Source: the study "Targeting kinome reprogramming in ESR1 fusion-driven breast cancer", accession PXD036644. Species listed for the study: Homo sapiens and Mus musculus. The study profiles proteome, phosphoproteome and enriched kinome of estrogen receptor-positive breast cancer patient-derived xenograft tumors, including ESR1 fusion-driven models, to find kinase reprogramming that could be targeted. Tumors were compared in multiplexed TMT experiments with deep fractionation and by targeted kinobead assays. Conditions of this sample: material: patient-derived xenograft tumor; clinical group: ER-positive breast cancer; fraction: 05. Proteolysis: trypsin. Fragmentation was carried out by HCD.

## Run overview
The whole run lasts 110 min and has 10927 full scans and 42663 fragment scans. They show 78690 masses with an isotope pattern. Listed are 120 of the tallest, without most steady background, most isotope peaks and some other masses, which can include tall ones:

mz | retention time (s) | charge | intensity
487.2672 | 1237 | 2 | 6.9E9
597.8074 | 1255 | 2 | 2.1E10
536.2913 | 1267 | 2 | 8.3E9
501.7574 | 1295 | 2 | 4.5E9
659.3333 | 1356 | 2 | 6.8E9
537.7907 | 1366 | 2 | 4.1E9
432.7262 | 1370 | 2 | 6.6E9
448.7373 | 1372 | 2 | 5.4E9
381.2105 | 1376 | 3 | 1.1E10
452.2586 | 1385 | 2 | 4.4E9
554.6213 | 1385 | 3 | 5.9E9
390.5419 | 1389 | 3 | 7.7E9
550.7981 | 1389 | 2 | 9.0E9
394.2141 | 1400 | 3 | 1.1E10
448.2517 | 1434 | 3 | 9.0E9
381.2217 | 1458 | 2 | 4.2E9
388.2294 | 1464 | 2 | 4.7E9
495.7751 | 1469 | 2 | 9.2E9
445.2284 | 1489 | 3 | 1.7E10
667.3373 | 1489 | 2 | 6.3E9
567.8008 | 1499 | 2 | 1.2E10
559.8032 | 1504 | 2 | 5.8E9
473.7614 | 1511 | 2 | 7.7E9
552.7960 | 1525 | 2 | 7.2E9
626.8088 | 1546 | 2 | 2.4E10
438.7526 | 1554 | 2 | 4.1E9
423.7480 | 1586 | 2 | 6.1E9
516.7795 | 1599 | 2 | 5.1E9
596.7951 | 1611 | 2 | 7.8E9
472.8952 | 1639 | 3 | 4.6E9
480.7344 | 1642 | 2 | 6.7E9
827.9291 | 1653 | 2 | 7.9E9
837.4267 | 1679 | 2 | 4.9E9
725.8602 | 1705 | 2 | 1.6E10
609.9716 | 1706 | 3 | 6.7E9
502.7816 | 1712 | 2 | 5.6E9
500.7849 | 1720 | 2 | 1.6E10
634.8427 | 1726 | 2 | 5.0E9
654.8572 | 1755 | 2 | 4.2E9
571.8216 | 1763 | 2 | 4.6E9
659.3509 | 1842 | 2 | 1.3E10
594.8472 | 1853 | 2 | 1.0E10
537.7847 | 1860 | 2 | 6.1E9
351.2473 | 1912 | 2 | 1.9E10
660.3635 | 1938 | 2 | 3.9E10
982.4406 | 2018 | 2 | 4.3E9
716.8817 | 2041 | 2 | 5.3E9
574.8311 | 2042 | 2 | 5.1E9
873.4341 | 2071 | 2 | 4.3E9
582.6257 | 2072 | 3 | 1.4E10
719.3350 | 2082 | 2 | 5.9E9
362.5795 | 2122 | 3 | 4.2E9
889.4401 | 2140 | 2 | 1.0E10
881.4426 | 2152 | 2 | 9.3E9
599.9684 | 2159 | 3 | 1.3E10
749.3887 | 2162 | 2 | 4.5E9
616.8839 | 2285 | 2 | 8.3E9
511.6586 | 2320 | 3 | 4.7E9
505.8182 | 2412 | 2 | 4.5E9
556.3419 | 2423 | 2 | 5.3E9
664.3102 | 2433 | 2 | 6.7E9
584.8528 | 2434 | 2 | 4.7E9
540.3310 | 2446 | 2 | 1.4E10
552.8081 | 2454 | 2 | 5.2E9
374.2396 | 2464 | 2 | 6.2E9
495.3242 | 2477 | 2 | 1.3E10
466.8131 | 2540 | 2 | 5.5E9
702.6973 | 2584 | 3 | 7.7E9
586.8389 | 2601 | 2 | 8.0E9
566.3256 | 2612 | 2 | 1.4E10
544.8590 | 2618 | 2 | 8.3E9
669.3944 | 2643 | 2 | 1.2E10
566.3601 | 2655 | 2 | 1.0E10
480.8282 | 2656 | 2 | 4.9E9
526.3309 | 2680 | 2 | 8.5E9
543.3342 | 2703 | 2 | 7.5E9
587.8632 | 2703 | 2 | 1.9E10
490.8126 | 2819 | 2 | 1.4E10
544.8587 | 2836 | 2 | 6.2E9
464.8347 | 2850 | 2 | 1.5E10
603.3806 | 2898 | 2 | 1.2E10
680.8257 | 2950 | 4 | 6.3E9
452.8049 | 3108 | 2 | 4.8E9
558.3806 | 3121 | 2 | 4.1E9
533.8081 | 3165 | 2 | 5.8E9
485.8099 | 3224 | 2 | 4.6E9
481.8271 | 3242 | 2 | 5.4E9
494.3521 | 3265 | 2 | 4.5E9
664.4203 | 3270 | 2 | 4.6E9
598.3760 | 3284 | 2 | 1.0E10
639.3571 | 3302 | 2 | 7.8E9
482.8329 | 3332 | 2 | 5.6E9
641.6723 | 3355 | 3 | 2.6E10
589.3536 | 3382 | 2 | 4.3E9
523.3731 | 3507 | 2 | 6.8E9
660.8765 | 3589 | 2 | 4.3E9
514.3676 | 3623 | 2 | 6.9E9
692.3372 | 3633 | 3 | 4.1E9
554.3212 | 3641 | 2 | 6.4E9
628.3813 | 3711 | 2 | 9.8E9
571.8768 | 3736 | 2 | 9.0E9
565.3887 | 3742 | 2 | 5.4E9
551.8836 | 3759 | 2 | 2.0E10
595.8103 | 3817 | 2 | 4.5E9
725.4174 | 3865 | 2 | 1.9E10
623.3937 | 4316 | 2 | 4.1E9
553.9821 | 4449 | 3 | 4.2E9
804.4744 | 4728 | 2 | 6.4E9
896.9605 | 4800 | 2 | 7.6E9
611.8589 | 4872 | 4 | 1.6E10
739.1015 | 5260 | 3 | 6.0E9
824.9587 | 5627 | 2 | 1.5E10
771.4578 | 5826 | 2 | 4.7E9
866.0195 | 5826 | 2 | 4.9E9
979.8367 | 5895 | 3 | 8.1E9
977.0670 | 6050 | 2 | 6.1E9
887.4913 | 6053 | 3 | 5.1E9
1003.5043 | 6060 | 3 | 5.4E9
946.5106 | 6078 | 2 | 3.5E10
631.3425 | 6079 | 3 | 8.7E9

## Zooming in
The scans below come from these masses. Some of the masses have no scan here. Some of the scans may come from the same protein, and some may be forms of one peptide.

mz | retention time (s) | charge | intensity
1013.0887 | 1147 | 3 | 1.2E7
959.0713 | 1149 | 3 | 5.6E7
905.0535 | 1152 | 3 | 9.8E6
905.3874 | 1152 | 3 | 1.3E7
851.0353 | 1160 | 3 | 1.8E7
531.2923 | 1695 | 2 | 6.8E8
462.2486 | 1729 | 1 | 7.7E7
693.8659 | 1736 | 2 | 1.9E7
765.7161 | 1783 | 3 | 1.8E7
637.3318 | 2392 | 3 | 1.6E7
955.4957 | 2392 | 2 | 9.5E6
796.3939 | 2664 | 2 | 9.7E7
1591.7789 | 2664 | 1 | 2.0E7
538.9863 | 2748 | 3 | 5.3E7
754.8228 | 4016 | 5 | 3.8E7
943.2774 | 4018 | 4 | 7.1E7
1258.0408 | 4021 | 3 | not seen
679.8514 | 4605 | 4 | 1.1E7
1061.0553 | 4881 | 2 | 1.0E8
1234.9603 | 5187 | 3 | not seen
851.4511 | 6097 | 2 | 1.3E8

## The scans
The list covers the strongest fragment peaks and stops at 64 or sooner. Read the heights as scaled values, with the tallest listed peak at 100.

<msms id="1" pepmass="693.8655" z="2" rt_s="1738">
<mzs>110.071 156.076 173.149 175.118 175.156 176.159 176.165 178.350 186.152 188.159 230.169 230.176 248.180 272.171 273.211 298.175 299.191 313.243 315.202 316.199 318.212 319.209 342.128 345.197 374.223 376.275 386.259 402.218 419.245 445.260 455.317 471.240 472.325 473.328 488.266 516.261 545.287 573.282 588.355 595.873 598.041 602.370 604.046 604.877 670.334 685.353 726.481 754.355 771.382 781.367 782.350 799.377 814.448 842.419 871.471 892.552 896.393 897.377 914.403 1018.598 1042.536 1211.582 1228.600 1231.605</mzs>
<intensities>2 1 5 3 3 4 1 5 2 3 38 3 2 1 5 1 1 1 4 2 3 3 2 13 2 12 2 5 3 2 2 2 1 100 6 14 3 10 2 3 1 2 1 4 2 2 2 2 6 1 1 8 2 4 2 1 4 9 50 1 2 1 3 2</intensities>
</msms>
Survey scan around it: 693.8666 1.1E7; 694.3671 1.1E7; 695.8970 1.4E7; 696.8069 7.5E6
Sequence: [TMT6plex]-DGNGPEDPK[TMT6plex]
How sure: 0.99
Protein: Opioid growth factor receptor (Ogfr, Q99PG2, Mus musculus)
What each peak is:
- 230.169: tag ion
- 342.128: PED internal
- 345.197: b1
- 374.223: a2
- 376.275: y1
- 402.218: b2
- 455.317: y2-H2O
- 473.328: y2
- 488.266: a3
- 516.261: b3
- 545.287: a4
- 573.282: b4
- 588.355: y3
- 670.334: b5
- 685.353: precursor-NH3++
- 771.382: a6
- 781.367: b6-H2O
- 782.350: b6-NH3
- 799.377: b6
- 814.448: y5
- 871.471: y6
- 896.393: b7-H2O
- 897.377: b7-NH3
- 914.403: b7
- 1042.536: y8

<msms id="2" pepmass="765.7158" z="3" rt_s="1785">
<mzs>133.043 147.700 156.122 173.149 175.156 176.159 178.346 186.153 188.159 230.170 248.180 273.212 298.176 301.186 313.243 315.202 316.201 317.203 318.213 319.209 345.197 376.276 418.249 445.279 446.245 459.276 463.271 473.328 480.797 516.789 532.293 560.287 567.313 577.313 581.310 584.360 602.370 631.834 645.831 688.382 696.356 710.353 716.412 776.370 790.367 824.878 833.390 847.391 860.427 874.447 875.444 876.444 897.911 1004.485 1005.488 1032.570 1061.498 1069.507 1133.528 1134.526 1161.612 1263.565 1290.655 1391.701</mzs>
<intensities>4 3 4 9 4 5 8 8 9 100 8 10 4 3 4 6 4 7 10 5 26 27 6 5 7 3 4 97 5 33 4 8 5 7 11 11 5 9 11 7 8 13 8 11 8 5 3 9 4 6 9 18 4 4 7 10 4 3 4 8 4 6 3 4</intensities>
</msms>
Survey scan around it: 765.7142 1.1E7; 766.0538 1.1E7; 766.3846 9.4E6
Sequence: [TMT6plex]-DTNK[TMT6plex]DEEEC[Carbamidomethyl]NEPK[TMT6plex]
How sure: 0.99
Protein: E3 ubiquitin-protein ligase HECTD1 (HECTD1, Q9ULT8)
What each peak is:
- 133.043: imm. C(cam)
- 230.170: tag ion
- 317.203: a1
- 345.197: b1
- 376.276: y1
- 418.249: a2
- 446.245: b2
- 459.276: b4++
- 473.328: y2
- 516.789: b5++
- 532.293: a3
- 560.287: b3
- 581.310: b6++
- 584.360: y3-H2O
- 602.370: y3
- 645.831: b7++
- 688.382: TNK[TMT6plex]D internal
- 710.353: b8++
- 716.412: y4
- 790.367: b9++
- 847.391: b10++
- 876.444: y5
- 1005.488: y6
- 1032.570: b5
- 1134.526: y7
- 1161.612: b6
- 1263.565: y8
- 1290.655: b7

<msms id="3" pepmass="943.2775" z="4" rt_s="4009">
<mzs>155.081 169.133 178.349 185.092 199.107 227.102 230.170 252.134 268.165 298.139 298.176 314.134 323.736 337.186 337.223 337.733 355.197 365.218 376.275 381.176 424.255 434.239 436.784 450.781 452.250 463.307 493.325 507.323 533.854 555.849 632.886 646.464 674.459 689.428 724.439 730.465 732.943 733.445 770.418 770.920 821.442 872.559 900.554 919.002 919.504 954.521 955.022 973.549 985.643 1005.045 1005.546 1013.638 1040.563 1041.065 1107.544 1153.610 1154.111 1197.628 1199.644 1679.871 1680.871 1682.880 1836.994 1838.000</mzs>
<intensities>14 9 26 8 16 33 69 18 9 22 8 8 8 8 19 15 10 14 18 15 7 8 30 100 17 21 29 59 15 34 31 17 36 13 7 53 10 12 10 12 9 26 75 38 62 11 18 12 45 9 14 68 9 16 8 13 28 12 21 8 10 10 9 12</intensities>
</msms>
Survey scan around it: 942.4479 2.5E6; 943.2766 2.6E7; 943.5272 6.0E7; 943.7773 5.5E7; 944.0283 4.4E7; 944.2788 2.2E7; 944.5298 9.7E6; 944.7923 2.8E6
Sequence: [TMT6plex]-SK[TMT6plex]PELPPGLSPEATAPVTPSRPEGGEPGLSK[TMT6plex]
How sure: 0.99
Protein: Partner of Y14 and mago (PYM1, Q9BRP8)
What each peak is:
- 155.081: PG internal
- 185.092: SP internal
- 199.107: TP internal
- 227.102: PE internal
- 230.170: tag ion
- 252.134: PPG internal
- 268.165: PGL internal
- 298.139: PEA internal
- 298.176: LSP internal
- 314.134: SPE internal
- 337.733: b2++
- 355.197: PGLS internal
- 365.218: LPPG internal
- 376.275: y1
- 450.781: b4++
- 452.250: PPGLS internal
- 463.307: y2
- 507.323: b5++
- 555.849: b6++
- 632.886: b8++
- 646.464: a2
- 674.459: b2
- 689.428: b9++
- 730.465: y5
- 732.943: b10++
- 733.445: b10++ isotope
- 770.418: y13++
- 770.920: y13++ isotope
- 872.559: a4
- 900.554: b4
- 919.002: y16++
- 919.504: y16++ isotope
- 954.521: y17++
- 955.022: y17++ isotope
- 973.549: y8
- 985.643: a5
- 1005.045: y18++
- 1005.546: y18++ isotope
- 1013.638: b5
- 1040.563: y19++
- 1041.065: y19++ isotope
- 1153.610: y21++
- 1154.111: y21++ isotope
- 1199.644: y10
- 1836.994: y16
- 1838.000: y16 isotope

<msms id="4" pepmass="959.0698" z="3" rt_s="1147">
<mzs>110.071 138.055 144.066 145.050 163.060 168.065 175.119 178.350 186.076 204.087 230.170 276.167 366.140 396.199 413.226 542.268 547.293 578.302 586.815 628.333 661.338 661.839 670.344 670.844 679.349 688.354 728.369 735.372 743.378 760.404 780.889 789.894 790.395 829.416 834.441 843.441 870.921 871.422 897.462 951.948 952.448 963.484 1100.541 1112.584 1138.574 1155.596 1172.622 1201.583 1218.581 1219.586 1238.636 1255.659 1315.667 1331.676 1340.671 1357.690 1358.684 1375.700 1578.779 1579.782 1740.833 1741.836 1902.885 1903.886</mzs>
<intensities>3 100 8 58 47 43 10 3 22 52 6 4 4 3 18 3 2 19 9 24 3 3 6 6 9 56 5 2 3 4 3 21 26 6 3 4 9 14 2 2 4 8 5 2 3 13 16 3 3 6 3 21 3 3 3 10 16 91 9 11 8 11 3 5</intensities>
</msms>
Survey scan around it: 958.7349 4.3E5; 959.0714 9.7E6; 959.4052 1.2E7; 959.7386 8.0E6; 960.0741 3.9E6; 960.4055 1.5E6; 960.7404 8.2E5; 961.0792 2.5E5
Sequence: [TMT6plex]-N[Glycan:HexNAc2Hex8]TSVEHTR
How sure: 0.90
Protein: Protein disulfide-isomerase TMX3 (TMX3, Q96JJ7)
What each peak is:
- 110.071: imm. H
- 138.055: HexNAc fragment oxonium
- 144.066: HexNAc fragment oxonium
- 168.065: HexNAc-2H2O oxonium
- 175.119: y1
- 186.076: HexNAc-H2O oxonium
- 204.087: HexNAc oxonium
- 230.170: tag ion
- 276.167: y2
- 366.140: HexHexNAc oxonium
- 396.199: y3-NH3
- 413.226: y3
- 542.268: y4
- 586.815: Y0++
- 688.354: Y1++
- 728.369: y6
- 743.378: b5-NH3
- 760.404: b5
- 789.894: Y2++
- 790.395: Y2++ isotope
- 829.416: y7
- 870.921: Y3++
- 871.422: Y3++ isotope
- 897.462: b6
- 951.948: Y4++
- 952.448: Y4++ isotope
- 1172.622: Y0
- 1375.700: Y1
- 1578.779: Y2
- 1579.782: Y2 isotope
- 1740.833: Y3
- 1741.836: Y3 isotope
- 1902.885: Y4
- 1903.886: Y4 isotope

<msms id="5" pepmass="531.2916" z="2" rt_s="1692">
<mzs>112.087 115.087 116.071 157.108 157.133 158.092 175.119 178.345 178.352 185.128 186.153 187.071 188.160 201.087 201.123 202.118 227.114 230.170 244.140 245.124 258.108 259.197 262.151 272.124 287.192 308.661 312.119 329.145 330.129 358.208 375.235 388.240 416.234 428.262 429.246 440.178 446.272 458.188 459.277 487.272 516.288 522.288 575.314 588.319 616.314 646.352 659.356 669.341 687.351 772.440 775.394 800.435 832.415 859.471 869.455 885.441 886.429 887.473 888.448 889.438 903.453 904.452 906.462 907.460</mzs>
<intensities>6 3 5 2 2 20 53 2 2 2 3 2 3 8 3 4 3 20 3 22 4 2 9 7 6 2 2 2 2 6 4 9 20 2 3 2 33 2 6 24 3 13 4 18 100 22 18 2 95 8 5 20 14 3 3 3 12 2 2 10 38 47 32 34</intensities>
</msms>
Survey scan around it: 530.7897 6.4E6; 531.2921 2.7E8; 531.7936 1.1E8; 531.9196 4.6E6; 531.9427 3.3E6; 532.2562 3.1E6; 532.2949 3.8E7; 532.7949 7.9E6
Sequence: [TMT6plex]-GEAEALSR
How sure: 0.99
Protein: Partner of Y14 and mago (PYM1, Q9BRP8)
What each peak is:
- 112.087: imm. R-NH3
- 157.108: y1-H2O
- 157.133: AL-CO internal
- 158.092: y1-NH3
- 175.119: y1
- 185.128: AL internal
- 201.087: EA internal
- 201.123: LS internal
- 230.170: tag ion
- 244.140: y2-H2O
- 245.124: y2-NH3
- 259.197: a1
- 262.151: y2
- 272.124: AEA internal
- 287.192: b1
- 312.119: EAE-H2O internal
- 330.129: EAE internal
- 358.208: y3-NH3
- 375.235: y3
- 388.240: a2
- 416.234: b2
- 428.262: y4-H2O
- 429.246: y4-NH3
- 446.272: y4
- 459.277: a3
- 487.272: b3
- 522.288: precursor-H2O++
- 575.314: y5
- 588.319: a4
- 616.314: b4
- 646.352: y6
- 659.356: a5
- 669.341: b5-H2O
- 687.351: b5
- 772.440: a6
- 775.394: y7
- 800.435: b6
- 859.471: a7
- 869.455: b7-H2O
- 887.473: b7

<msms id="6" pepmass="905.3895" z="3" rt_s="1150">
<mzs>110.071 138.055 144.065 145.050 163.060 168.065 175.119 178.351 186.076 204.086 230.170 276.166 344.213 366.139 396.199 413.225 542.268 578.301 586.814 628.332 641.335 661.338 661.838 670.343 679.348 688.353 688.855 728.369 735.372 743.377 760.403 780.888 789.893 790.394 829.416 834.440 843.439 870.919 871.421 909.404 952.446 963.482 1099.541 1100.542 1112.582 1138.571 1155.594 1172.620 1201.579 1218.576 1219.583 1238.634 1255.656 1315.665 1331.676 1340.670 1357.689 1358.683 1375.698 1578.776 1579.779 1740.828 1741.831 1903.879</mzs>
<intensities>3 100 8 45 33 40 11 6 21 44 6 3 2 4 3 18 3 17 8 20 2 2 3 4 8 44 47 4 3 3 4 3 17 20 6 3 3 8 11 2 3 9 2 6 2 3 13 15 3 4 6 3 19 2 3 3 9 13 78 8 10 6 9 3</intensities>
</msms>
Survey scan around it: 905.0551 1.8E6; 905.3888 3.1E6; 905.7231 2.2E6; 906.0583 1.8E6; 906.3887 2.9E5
Sequence: [TMT6plex]-N[Glycan:HexNAc2Hex7]TSVEHTR picked at isotope +1
How sure: 0.90
Protein: Protein disulfide-isomerase TMX3 (TMX3, Q96JJ7)
What each peak is:
- 110.071: imm. H
- 138.055: HexNAc fragment oxonium
- 144.065: HexNAc fragment oxonium
- 168.065: HexNAc-2H2O oxonium
- 175.119: y1
- 186.076: HexNAc-H2O oxonium
- 204.086: HexNAc oxonium
- 230.170: tag ion
- 276.166: y2
- 344.213: b1
- 366.139: HexHexNAc oxonium
- 396.199: y3-NH3
- 413.225: y3
- 542.268: y4
- 586.814: Y0++
- 641.335: y5
- 688.353: Y1++
- 688.855: Y1++ isotope
- 728.369: y6
- 743.377: b5-NH3
- 760.403: b5
- 789.893: Y2++
- 790.394: Y2++ isotope
- 829.416: y7
- 870.919: Y3++
- 871.421: Y3++ isotope
- 1172.620: Y0
- 1375.698: Y1
- 1578.776: Y2
- 1579.779: Y2 isotope
- 1740.828: Y3
- 1741.831: Y3 isotope

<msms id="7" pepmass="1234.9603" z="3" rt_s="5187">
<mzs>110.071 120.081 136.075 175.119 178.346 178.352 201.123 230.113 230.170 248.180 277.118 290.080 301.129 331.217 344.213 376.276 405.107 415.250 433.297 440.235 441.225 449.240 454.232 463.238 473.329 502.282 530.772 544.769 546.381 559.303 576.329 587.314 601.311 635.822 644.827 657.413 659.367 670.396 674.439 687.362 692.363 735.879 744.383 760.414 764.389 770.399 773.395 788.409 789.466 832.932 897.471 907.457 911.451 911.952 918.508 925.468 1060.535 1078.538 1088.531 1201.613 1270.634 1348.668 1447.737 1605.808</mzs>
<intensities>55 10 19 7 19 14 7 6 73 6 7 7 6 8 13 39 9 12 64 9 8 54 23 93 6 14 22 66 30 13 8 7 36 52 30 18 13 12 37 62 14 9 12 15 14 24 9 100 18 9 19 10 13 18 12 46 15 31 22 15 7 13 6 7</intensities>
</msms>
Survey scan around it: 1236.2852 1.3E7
Sequence: [TMT6plex]-NASGQTHYLSLSGFELYGTVNGVC[Carbamidomethyl]EDQLGK[TMT6plex]
How sure: 0.90
Protein: E3 ubiquitin-protein ligase HECTD1 (HECTD1, Q9ULT8)
What each peak is:
- 110.071: imm. H
- 120.081: imm. F
- 136.075: imm. Y
- 201.123: LS internal
- 230.113: QT internal
- 230.170: tag ion
- 277.118: FE internal
- 290.080: C[Carbamidomethyl]E internal
- 301.129: HY internal
- 344.213: b1
- 376.276: y1
- 405.107: C[Carbamidomethyl]ED internal
- 415.250: b2
- 433.297: y2
- 454.232: b7-H2O++
- 463.238: b7++
- 502.282: b3
- 530.772: y7-H2O++
- 544.769: b8++
- 546.381: y3
- 559.303: b4
- 601.311: b9++
- 635.822: b10-H2O++
- 644.827: b10++
- 657.413: y4-NH3
- 659.367: a5
- 674.439: y4
- 687.362: b5
- 692.363: b11-H2O++
- 735.879: b12-H2O++
- 760.414: a6
- 764.389: b13-H2O++
- 770.399: b6-H2O
- 773.395: b13++
- 788.409: b6
- 789.466: y5
- 897.471: a7
- 907.457: b7-H2O
- 911.451: b15++
- 911.952: b15++ isotope
- 918.508: y6
- 925.468: b7
- 1060.535: y7-H2O
- 1078.538: y7
- 1088.531: b8
- 1201.613: b9
- 1270.634: b10-H2O
- 1348.668: y10
- 1447.737: y11
- 1605.808: y13

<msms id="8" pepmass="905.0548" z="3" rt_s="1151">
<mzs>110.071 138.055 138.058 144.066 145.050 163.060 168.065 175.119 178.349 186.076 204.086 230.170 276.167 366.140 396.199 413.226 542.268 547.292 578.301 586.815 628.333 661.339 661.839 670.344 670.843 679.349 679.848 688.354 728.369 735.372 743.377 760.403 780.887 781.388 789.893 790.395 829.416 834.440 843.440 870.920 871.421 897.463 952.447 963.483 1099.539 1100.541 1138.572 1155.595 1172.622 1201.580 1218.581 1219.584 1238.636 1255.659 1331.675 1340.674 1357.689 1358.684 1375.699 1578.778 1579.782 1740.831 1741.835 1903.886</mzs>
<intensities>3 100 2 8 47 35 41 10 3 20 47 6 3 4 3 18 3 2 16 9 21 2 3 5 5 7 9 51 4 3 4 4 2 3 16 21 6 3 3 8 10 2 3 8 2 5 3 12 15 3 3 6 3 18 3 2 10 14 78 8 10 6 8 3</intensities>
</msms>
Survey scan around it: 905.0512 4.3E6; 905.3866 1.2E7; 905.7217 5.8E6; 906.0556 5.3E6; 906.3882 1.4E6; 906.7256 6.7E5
Sequence: [TMT6plex]-N[Glycan:HexNAc2Hex7]TSVEHTR
How sure: 0.90
Protein: Protein disulfide-isomerase TMX3 (TMX3, Q96JJ7)
What each peak is:
- 110.071: imm. H
- 138.055: HexNAc fragment oxonium
- 144.066: HexNAc fragment oxonium
- 168.065: HexNAc-2H2O oxonium
- 175.119: y1
- 186.076: HexNAc-H2O oxonium
- 204.086: HexNAc oxonium
- 230.170: tag ion
- 276.167: y2
- 366.140: HexHexNAc oxonium
- 396.199: y3-NH3
- 413.226: y3
- 542.268: y4
- 586.815: Y0++
- 688.354: Y1++
- 728.369: y6
- 743.377: b5-NH3
- 760.403: b5
- 789.893: Y2++
- 790.395: Y2++ isotope
- 829.416: y7
- 870.920: Y3++
- 871.421: Y3++ isotope
- 897.463: b6
- 1172.622: Y0
- 1375.699: Y1
- 1578.778: Y2
- 1579.782: Y2 isotope
- 1740.831: Y3
- 1741.835: Y3 isotope

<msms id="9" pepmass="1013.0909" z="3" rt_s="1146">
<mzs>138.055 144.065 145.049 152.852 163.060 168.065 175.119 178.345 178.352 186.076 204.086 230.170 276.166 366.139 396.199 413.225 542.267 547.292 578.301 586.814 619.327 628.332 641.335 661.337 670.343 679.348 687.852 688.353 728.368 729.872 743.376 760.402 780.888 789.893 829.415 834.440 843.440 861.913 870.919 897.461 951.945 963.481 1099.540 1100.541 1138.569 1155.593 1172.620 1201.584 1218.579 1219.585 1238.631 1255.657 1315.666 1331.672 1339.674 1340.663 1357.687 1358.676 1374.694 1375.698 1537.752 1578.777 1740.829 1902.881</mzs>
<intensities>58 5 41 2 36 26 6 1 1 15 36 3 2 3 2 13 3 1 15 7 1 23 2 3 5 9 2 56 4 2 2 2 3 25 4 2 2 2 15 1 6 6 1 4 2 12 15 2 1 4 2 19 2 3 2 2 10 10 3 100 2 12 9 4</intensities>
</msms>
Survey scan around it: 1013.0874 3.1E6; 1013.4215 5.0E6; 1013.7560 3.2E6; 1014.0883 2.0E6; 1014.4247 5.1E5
Sequence: [TMT6plex]-N[Glycan:HexNAc2Hex9]TSVEHTR
How sure: 0.90
Protein: Protein disulfide-isomerase TMX3 (TMX3, Q96JJ7)
What each peak is:
- 138.055: HexNAc fragment oxonium
- 144.065: HexNAc fragment oxonium
- 168.065: HexNAc-2H2O oxonium
- 175.119: y1
- 186.076: HexNAc-H2O oxonium
- 204.086: HexNAc oxonium
- 230.170: tag ion
- 276.166: y2
- 366.139: HexHexNAc oxonium
- 396.199: y3-NH3
- 413.225: y3
- 542.267: y4
- 586.814: Y0++
- 641.335: y5
- 688.353: Y1++
- 728.368: y6
- 743.376: b5-NH3
- 760.402: b5
- 789.893: Y2++
- 829.415: y7
- 870.919: Y3++
- 897.461: b6
- 951.945: Y4++
- 1172.620: Y0
- 1375.698: Y1
- 1578.777: Y2
- 1740.829: Y3
- 1902.881: Y4

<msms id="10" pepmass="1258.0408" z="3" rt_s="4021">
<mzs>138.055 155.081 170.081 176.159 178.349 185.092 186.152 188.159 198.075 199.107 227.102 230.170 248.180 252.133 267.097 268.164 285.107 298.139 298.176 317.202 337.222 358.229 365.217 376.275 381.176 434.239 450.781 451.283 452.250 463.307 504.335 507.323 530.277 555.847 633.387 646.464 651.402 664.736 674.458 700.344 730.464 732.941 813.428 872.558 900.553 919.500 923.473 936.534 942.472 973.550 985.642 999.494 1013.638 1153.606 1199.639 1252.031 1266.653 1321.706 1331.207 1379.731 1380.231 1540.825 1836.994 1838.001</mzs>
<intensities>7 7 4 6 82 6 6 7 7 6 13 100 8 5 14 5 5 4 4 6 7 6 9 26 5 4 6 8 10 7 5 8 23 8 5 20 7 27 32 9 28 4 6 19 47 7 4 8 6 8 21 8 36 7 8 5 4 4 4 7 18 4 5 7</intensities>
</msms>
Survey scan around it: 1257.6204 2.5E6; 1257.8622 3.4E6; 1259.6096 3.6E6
Sequence: [TMT6plex]-SK[TMT6plex]PELPPGLSPEATAPVTPSRPEGGEPGLSK[TMT6plex] picked at isotope +2
How sure: 0.90
Protein: Partner of Y14 and mago (PYM1, Q9BRP8)
What each peak is:
- 230.170: tag ion
- 252.133: PPG internal
- 268.164: PGL internal
- 298.139: PEA internal
- 298.176: LSP internal
- 317.202: b1
- 365.217: LPPG internal
- 376.275: y1
- 450.781: b4++
- 451.283: b4++ isotope
- 452.250: PPGLS internal
- 463.307: y2
- 507.323: b5++
- 555.847: b6++
- 646.464: a2
- 674.458: b2
- 730.464: y5
- 732.941: b10++
- 872.558: a4
- 900.553: b4
- 973.550: y8
- 985.642: a5
- 1013.638: b5
- 1153.606: y21++
- 1199.639: y10
- 1321.706: y25-H2O++
- 1836.994: y16
- 1838.001: y16 isotope

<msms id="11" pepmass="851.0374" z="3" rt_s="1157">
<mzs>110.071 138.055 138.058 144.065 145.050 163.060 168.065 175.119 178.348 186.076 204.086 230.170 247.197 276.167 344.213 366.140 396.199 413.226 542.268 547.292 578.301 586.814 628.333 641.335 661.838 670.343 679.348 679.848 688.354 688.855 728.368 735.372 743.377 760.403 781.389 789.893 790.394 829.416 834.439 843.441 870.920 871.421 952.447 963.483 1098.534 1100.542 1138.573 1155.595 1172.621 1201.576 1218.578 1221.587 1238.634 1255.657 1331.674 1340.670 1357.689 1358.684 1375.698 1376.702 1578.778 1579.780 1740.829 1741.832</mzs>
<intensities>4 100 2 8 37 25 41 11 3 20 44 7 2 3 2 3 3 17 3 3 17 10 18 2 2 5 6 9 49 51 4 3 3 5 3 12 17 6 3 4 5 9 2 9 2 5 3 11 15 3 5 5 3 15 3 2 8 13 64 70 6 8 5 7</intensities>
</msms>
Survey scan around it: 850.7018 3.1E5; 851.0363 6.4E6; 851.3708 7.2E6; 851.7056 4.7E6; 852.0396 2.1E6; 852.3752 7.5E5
Sequence: [TMT6plex]-N[Glycan:HexNAc2Hex6]TSVEHTR
How sure: 0.90
Protein: Protein disulfide-isomerase TMX3 (TMX3, Q96JJ7)
What each peak is:
- 110.071: imm. H
- 138.055: HexNAc fragment oxonium
- 144.065: HexNAc fragment oxonium
- 168.065: HexNAc-2H2O oxonium
- 175.119: y1
- 186.076: HexNAc-H2O oxonium
- 204.086: HexNAc oxonium
- 230.170: tag ion
- 276.167: y2
- 344.213: b1
- 366.140: HexHexNAc oxonium
- 396.199: y3-NH3
- 413.226: y3
- 542.268: y4
- 586.814: Y0++
- 641.335: y5
- 688.354: Y1++
- 688.855: Y1++ isotope
- 728.368: y6
- 743.377: b5-NH3
- 760.403: b5
- 789.893: Y2++
- 790.394: Y2++ isotope
- 829.416: y7
- 870.920: Y3++
- 871.421: Y3++ isotope
- 1172.621: Y0
- 1375.698: Y1
- 1376.702: Y1 isotope
- 1578.778: Y2
- 1579.780: Y2 isotope
- 1740.829: Y3
- 1741.832: Y3 isotope

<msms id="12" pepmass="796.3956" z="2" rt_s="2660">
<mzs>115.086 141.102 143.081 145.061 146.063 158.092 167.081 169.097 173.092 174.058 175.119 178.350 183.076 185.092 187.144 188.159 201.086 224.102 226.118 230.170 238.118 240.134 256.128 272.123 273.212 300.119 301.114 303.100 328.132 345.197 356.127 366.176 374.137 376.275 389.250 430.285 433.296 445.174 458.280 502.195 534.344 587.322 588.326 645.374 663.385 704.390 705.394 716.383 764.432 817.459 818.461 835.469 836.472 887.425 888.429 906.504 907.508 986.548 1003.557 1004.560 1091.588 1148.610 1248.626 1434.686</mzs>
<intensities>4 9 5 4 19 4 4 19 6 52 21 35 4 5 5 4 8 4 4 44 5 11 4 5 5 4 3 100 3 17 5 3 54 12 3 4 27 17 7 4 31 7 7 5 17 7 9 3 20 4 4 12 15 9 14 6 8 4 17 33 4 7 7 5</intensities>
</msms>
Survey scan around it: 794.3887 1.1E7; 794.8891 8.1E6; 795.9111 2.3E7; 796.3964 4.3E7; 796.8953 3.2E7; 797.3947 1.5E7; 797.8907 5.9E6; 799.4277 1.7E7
Sequence: [Acetyl]-MEAAGSPAATETGK[TMT6plex]
How sure: 0.99
Protein: Partner of Y14 and mago (PYM1, Q9BRP8)
What each peak is:
- 115.086: AA-CO internal
- 141.102: PA-CO internal
- 143.081: AA internal
- 145.061: GS internal
- 146.063: a1
- 167.081: SP-H2O internal
- 169.097: PA internal
- 173.092: AT internal
- 174.058: b1
- 183.076: EA-H2O internal
- 185.092: SP internal
- 201.086: EA internal
- 230.170: tag ion
- 238.118: SPA-H2O internal
- 240.134: PAA internal
- 256.128: SPA internal
- 272.123: EAA internal
- 303.100: b2
- 356.127: b3-H2O
- 374.137: b3
- 376.275: y1
- 433.296: y2
- 445.174: b4
- 502.195: b5
- 534.344: y3
- 645.374: y4-H2O
- 663.385: y4
- 764.432: y5
- 817.459: y6-H2O
- 818.461: y6-H2O isotope
- 835.469: y6
- 906.504: y7
- 1003.557: y8
Likely interfering peptide: [TMT6plex]-DLEQGDVSETIR, charge 2, m/z 795.91; its peaks: y1 175.119, y3 389.250, b2 458.280, b3 587.322, y6 704.390, b6 887.425

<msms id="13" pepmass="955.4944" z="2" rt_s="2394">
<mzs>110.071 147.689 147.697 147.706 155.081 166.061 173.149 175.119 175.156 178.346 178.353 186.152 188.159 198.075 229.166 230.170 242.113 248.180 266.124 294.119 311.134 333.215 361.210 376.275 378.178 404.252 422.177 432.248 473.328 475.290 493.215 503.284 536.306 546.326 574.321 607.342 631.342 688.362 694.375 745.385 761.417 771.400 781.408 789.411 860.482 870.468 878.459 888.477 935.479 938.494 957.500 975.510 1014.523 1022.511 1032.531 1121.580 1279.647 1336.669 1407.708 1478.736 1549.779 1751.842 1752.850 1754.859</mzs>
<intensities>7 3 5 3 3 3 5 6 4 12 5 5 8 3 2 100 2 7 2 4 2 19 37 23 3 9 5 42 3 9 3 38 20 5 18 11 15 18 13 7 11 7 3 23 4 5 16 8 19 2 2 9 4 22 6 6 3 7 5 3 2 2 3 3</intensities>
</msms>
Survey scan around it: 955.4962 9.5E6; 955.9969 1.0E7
Sequence: [TMT6plex]-MAAAGGTVSGPSSAC[Carbamidomethyl]K[TMT6plex]
How sure: 0.99
Protein: E3 ubiquitin-protein ligase HECTD1 (HECTD1, Q9ULT8)
What each peak is:
- 155.081: GP internal
- 230.170: tag ion
- 242.113: SGP internal
- 333.215: a1
- 361.210: b1
- 376.275: y1
- 404.252: a2
- 432.248: b2
- 475.290: a3
- 503.284: b3
- 536.306: y2
- 546.326: a4
- 574.321: b4
- 607.342: y3
- 631.342: b5
- 688.362: b6
- 694.375: y4
- 761.417: a7
- 771.400: b7-H2O
- 781.408: y5
- 789.411: b7
- 860.482: a8
- 870.468: b8-H2O
- 878.459: y6
- 888.477: b8
- 935.479: y7
- 957.500: b9-H2O
- 975.510: b9
- 1014.523: b10-H2O
- 1022.511: y8
- 1032.531: b10
- 1121.580: y9
- 1279.647: y11
- 1336.669: y12
- 1407.708: y13
- 1478.736: y14
- 1549.779: y15

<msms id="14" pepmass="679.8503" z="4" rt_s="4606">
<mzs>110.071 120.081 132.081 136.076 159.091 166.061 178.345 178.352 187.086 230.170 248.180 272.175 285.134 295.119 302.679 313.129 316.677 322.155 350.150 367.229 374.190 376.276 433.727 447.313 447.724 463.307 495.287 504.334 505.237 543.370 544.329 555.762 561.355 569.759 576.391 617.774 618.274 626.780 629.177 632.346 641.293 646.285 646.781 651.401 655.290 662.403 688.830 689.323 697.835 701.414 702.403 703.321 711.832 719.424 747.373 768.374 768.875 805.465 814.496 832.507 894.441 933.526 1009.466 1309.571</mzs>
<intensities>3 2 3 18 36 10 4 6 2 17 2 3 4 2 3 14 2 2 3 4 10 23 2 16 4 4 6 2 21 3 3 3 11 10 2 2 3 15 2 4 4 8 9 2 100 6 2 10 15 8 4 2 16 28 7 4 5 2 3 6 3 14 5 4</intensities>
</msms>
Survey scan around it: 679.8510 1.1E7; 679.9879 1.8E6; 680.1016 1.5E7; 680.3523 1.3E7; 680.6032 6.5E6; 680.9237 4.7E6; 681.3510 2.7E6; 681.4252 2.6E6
Sequence: [TMT6plex]-HQHDFDENGIIYWIGTNAK[TMT6plex]
How sure: 0.99
Protein: E3 ubiquitin-protein ligase HECTD1 (HECTD1, Q9ULT8)
What each peak is:
- 110.071: imm. H
- 120.081: imm. F
- 136.076: imm. Y
- 159.091: imm. W
- 230.170: tag ion
- 316.677: b3++
- 322.155: YW-CO internal
- 350.150: YW internal
- 367.229: b1
- 374.190: b4++
- 376.276: y1
- 447.313: y2
- 447.724: b5++
- 495.287: b2
- 505.237: b6++
- 544.329: y3-NH3
- 561.355: y3
- 569.759: b7++
- 617.774: b8-H2O++
- 618.274: b8-H2O++ isotope
- 626.780: b8++
- 632.346: b3
- 646.285: b9-H2O++
- 646.781: b9-NH3++
- 655.290: b9++
- 662.403: y4
- 701.414: y5-H2O
- 702.403: y5-NH3
- 703.321: b10-NH3++
- 711.832: b10++
- 719.424: y5
- 747.373: b4
- 768.374: b11++
- 768.875: b11++ isotope
- 814.496: y6-H2O
- 832.507: y6
- 894.441: b5
- 1009.466: b6
- 1309.571: b9

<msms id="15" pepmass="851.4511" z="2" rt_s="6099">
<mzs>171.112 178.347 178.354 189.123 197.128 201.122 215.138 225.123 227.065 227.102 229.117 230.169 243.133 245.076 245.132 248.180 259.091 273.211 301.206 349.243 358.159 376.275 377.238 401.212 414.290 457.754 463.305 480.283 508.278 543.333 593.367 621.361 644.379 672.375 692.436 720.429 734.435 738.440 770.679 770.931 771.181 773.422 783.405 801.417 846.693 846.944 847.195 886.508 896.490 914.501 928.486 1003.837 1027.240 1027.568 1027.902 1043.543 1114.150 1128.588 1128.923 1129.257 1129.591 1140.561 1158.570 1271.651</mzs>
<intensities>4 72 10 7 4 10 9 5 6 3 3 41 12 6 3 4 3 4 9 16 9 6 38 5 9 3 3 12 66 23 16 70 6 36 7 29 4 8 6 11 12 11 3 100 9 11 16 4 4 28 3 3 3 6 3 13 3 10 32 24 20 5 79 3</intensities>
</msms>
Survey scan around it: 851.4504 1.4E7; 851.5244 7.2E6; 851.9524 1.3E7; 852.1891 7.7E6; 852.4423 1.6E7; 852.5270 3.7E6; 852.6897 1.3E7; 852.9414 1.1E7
Sequence: [TMT6plex]-ALEEELEDLELGL
How sure: 0.99
Protein: Partner of Y14 and mago (PYM1, Q9BRP8)
What each peak is:
- 171.112: y2-H2O
- 189.123: y2
- 230.169: tag ion
- 273.211: a1
- 301.206: b1
- 358.159: LED internal
- 414.290: b2
- 543.333: b3
- 644.379: a4
- 672.375: b4
- 773.422: a5
- 783.405: b5-H2O
- 801.417: b5
- 886.508: a6
- 896.490: b6-H2O
- 914.501: b6
- 1043.543: b7
- 1140.561: b8-H2O
- 1158.570: b8
- 1271.651: b9

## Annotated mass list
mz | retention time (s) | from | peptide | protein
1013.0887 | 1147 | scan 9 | [TMT6plex]-N[Glycan:HexNAc2Hex9]TSVEHTR | TMX3
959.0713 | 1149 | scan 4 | [TMT6plex]-N[Glycan:HexNAc2Hex8]TSVEHTR | TMX3
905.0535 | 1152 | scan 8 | [TMT6plex]-N[Glycan:HexNAc2Hex7]TSVEHTR | TMX3
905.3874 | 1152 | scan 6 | [TMT6plex]-N[Glycan:HexNAc2Hex7]TSVEHTR picked at isotope +1 | TMX3
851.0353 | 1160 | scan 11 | [TMT6plex]-N[Glycan:HexNAc2Hex6]TSVEHTR | TMX3
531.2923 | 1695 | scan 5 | [TMT6plex]-GEAEALSR | PYM1
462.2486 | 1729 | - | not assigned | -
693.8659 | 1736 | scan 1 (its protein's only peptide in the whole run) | [TMT6plex]-DGNGPEDPK[TMT6plex] | Ogfr (rests on one peptide)
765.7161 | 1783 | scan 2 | [TMT6plex]-DTNK[TMT6plex]DEEEC[Carbamidomethyl]NEPK[TMT6plex] | HECTD1
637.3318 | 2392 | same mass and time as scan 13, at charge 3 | [TMT6plex]-MAAAGGTVSGPSSAC[Carbamidomethyl]K[TMT6plex] | HECTD1
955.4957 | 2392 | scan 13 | [TMT6plex]-MAAAGGTVSGPSSAC[Carbamidomethyl]K[TMT6plex] | HECTD1
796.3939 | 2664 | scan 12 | [Acetyl]-MEAAGSPAATETGK[TMT6plex] | PYM1
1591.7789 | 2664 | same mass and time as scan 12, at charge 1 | [Acetyl]-MEAAGSPAATETGK[TMT6plex] | PYM1
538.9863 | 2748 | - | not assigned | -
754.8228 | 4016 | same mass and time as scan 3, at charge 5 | [TMT6plex]-SK[TMT6plex]PELPPGLSPEATAPVTPSRPEGGEPGLSK[TMT6plex] | PYM1
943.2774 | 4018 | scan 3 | [TMT6plex]-SK[TMT6plex]PELPPGLSPEATAPVTPSRPEGGEPGLSK[TMT6plex] | PYM1
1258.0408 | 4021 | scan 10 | [TMT6plex]-SK[TMT6plex]PELPPGLSPEATAPVTPSRPEGGEPGLSK[TMT6plex] picked at isotope +2 | PYM1
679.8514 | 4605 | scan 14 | [TMT6plex]-HQHDFDENGIIYWIGTNAK[TMT6plex] | HECTD1
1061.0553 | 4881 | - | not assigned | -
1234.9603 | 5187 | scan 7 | [TMT6plex]-NASGQTHYLSLSGFELYGTVNGVC[Carbamidomethyl]EDQLGK[TMT6plex] | HECTD1
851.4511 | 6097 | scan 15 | [TMT6plex]-ALEEELEDLELGL | PYM1

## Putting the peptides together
- Scans 2, 7, 13 and 14: 4 peptides of E3 ubiquitin-protein ligase HECTD1 (HECTD1, Q9ULT8). These scans cover residues 240-255, 499-511, 1067-1085 and 1221-1250 of its 2610 residues.
- Scans 3, 5, 10, 12 and 15: 4 peptides of Partner of Y14 and mago (PYM1, Q9BRP8). These scans cover residues 1-14, 55-85, 104-111 and 192-204 of its 204 residues.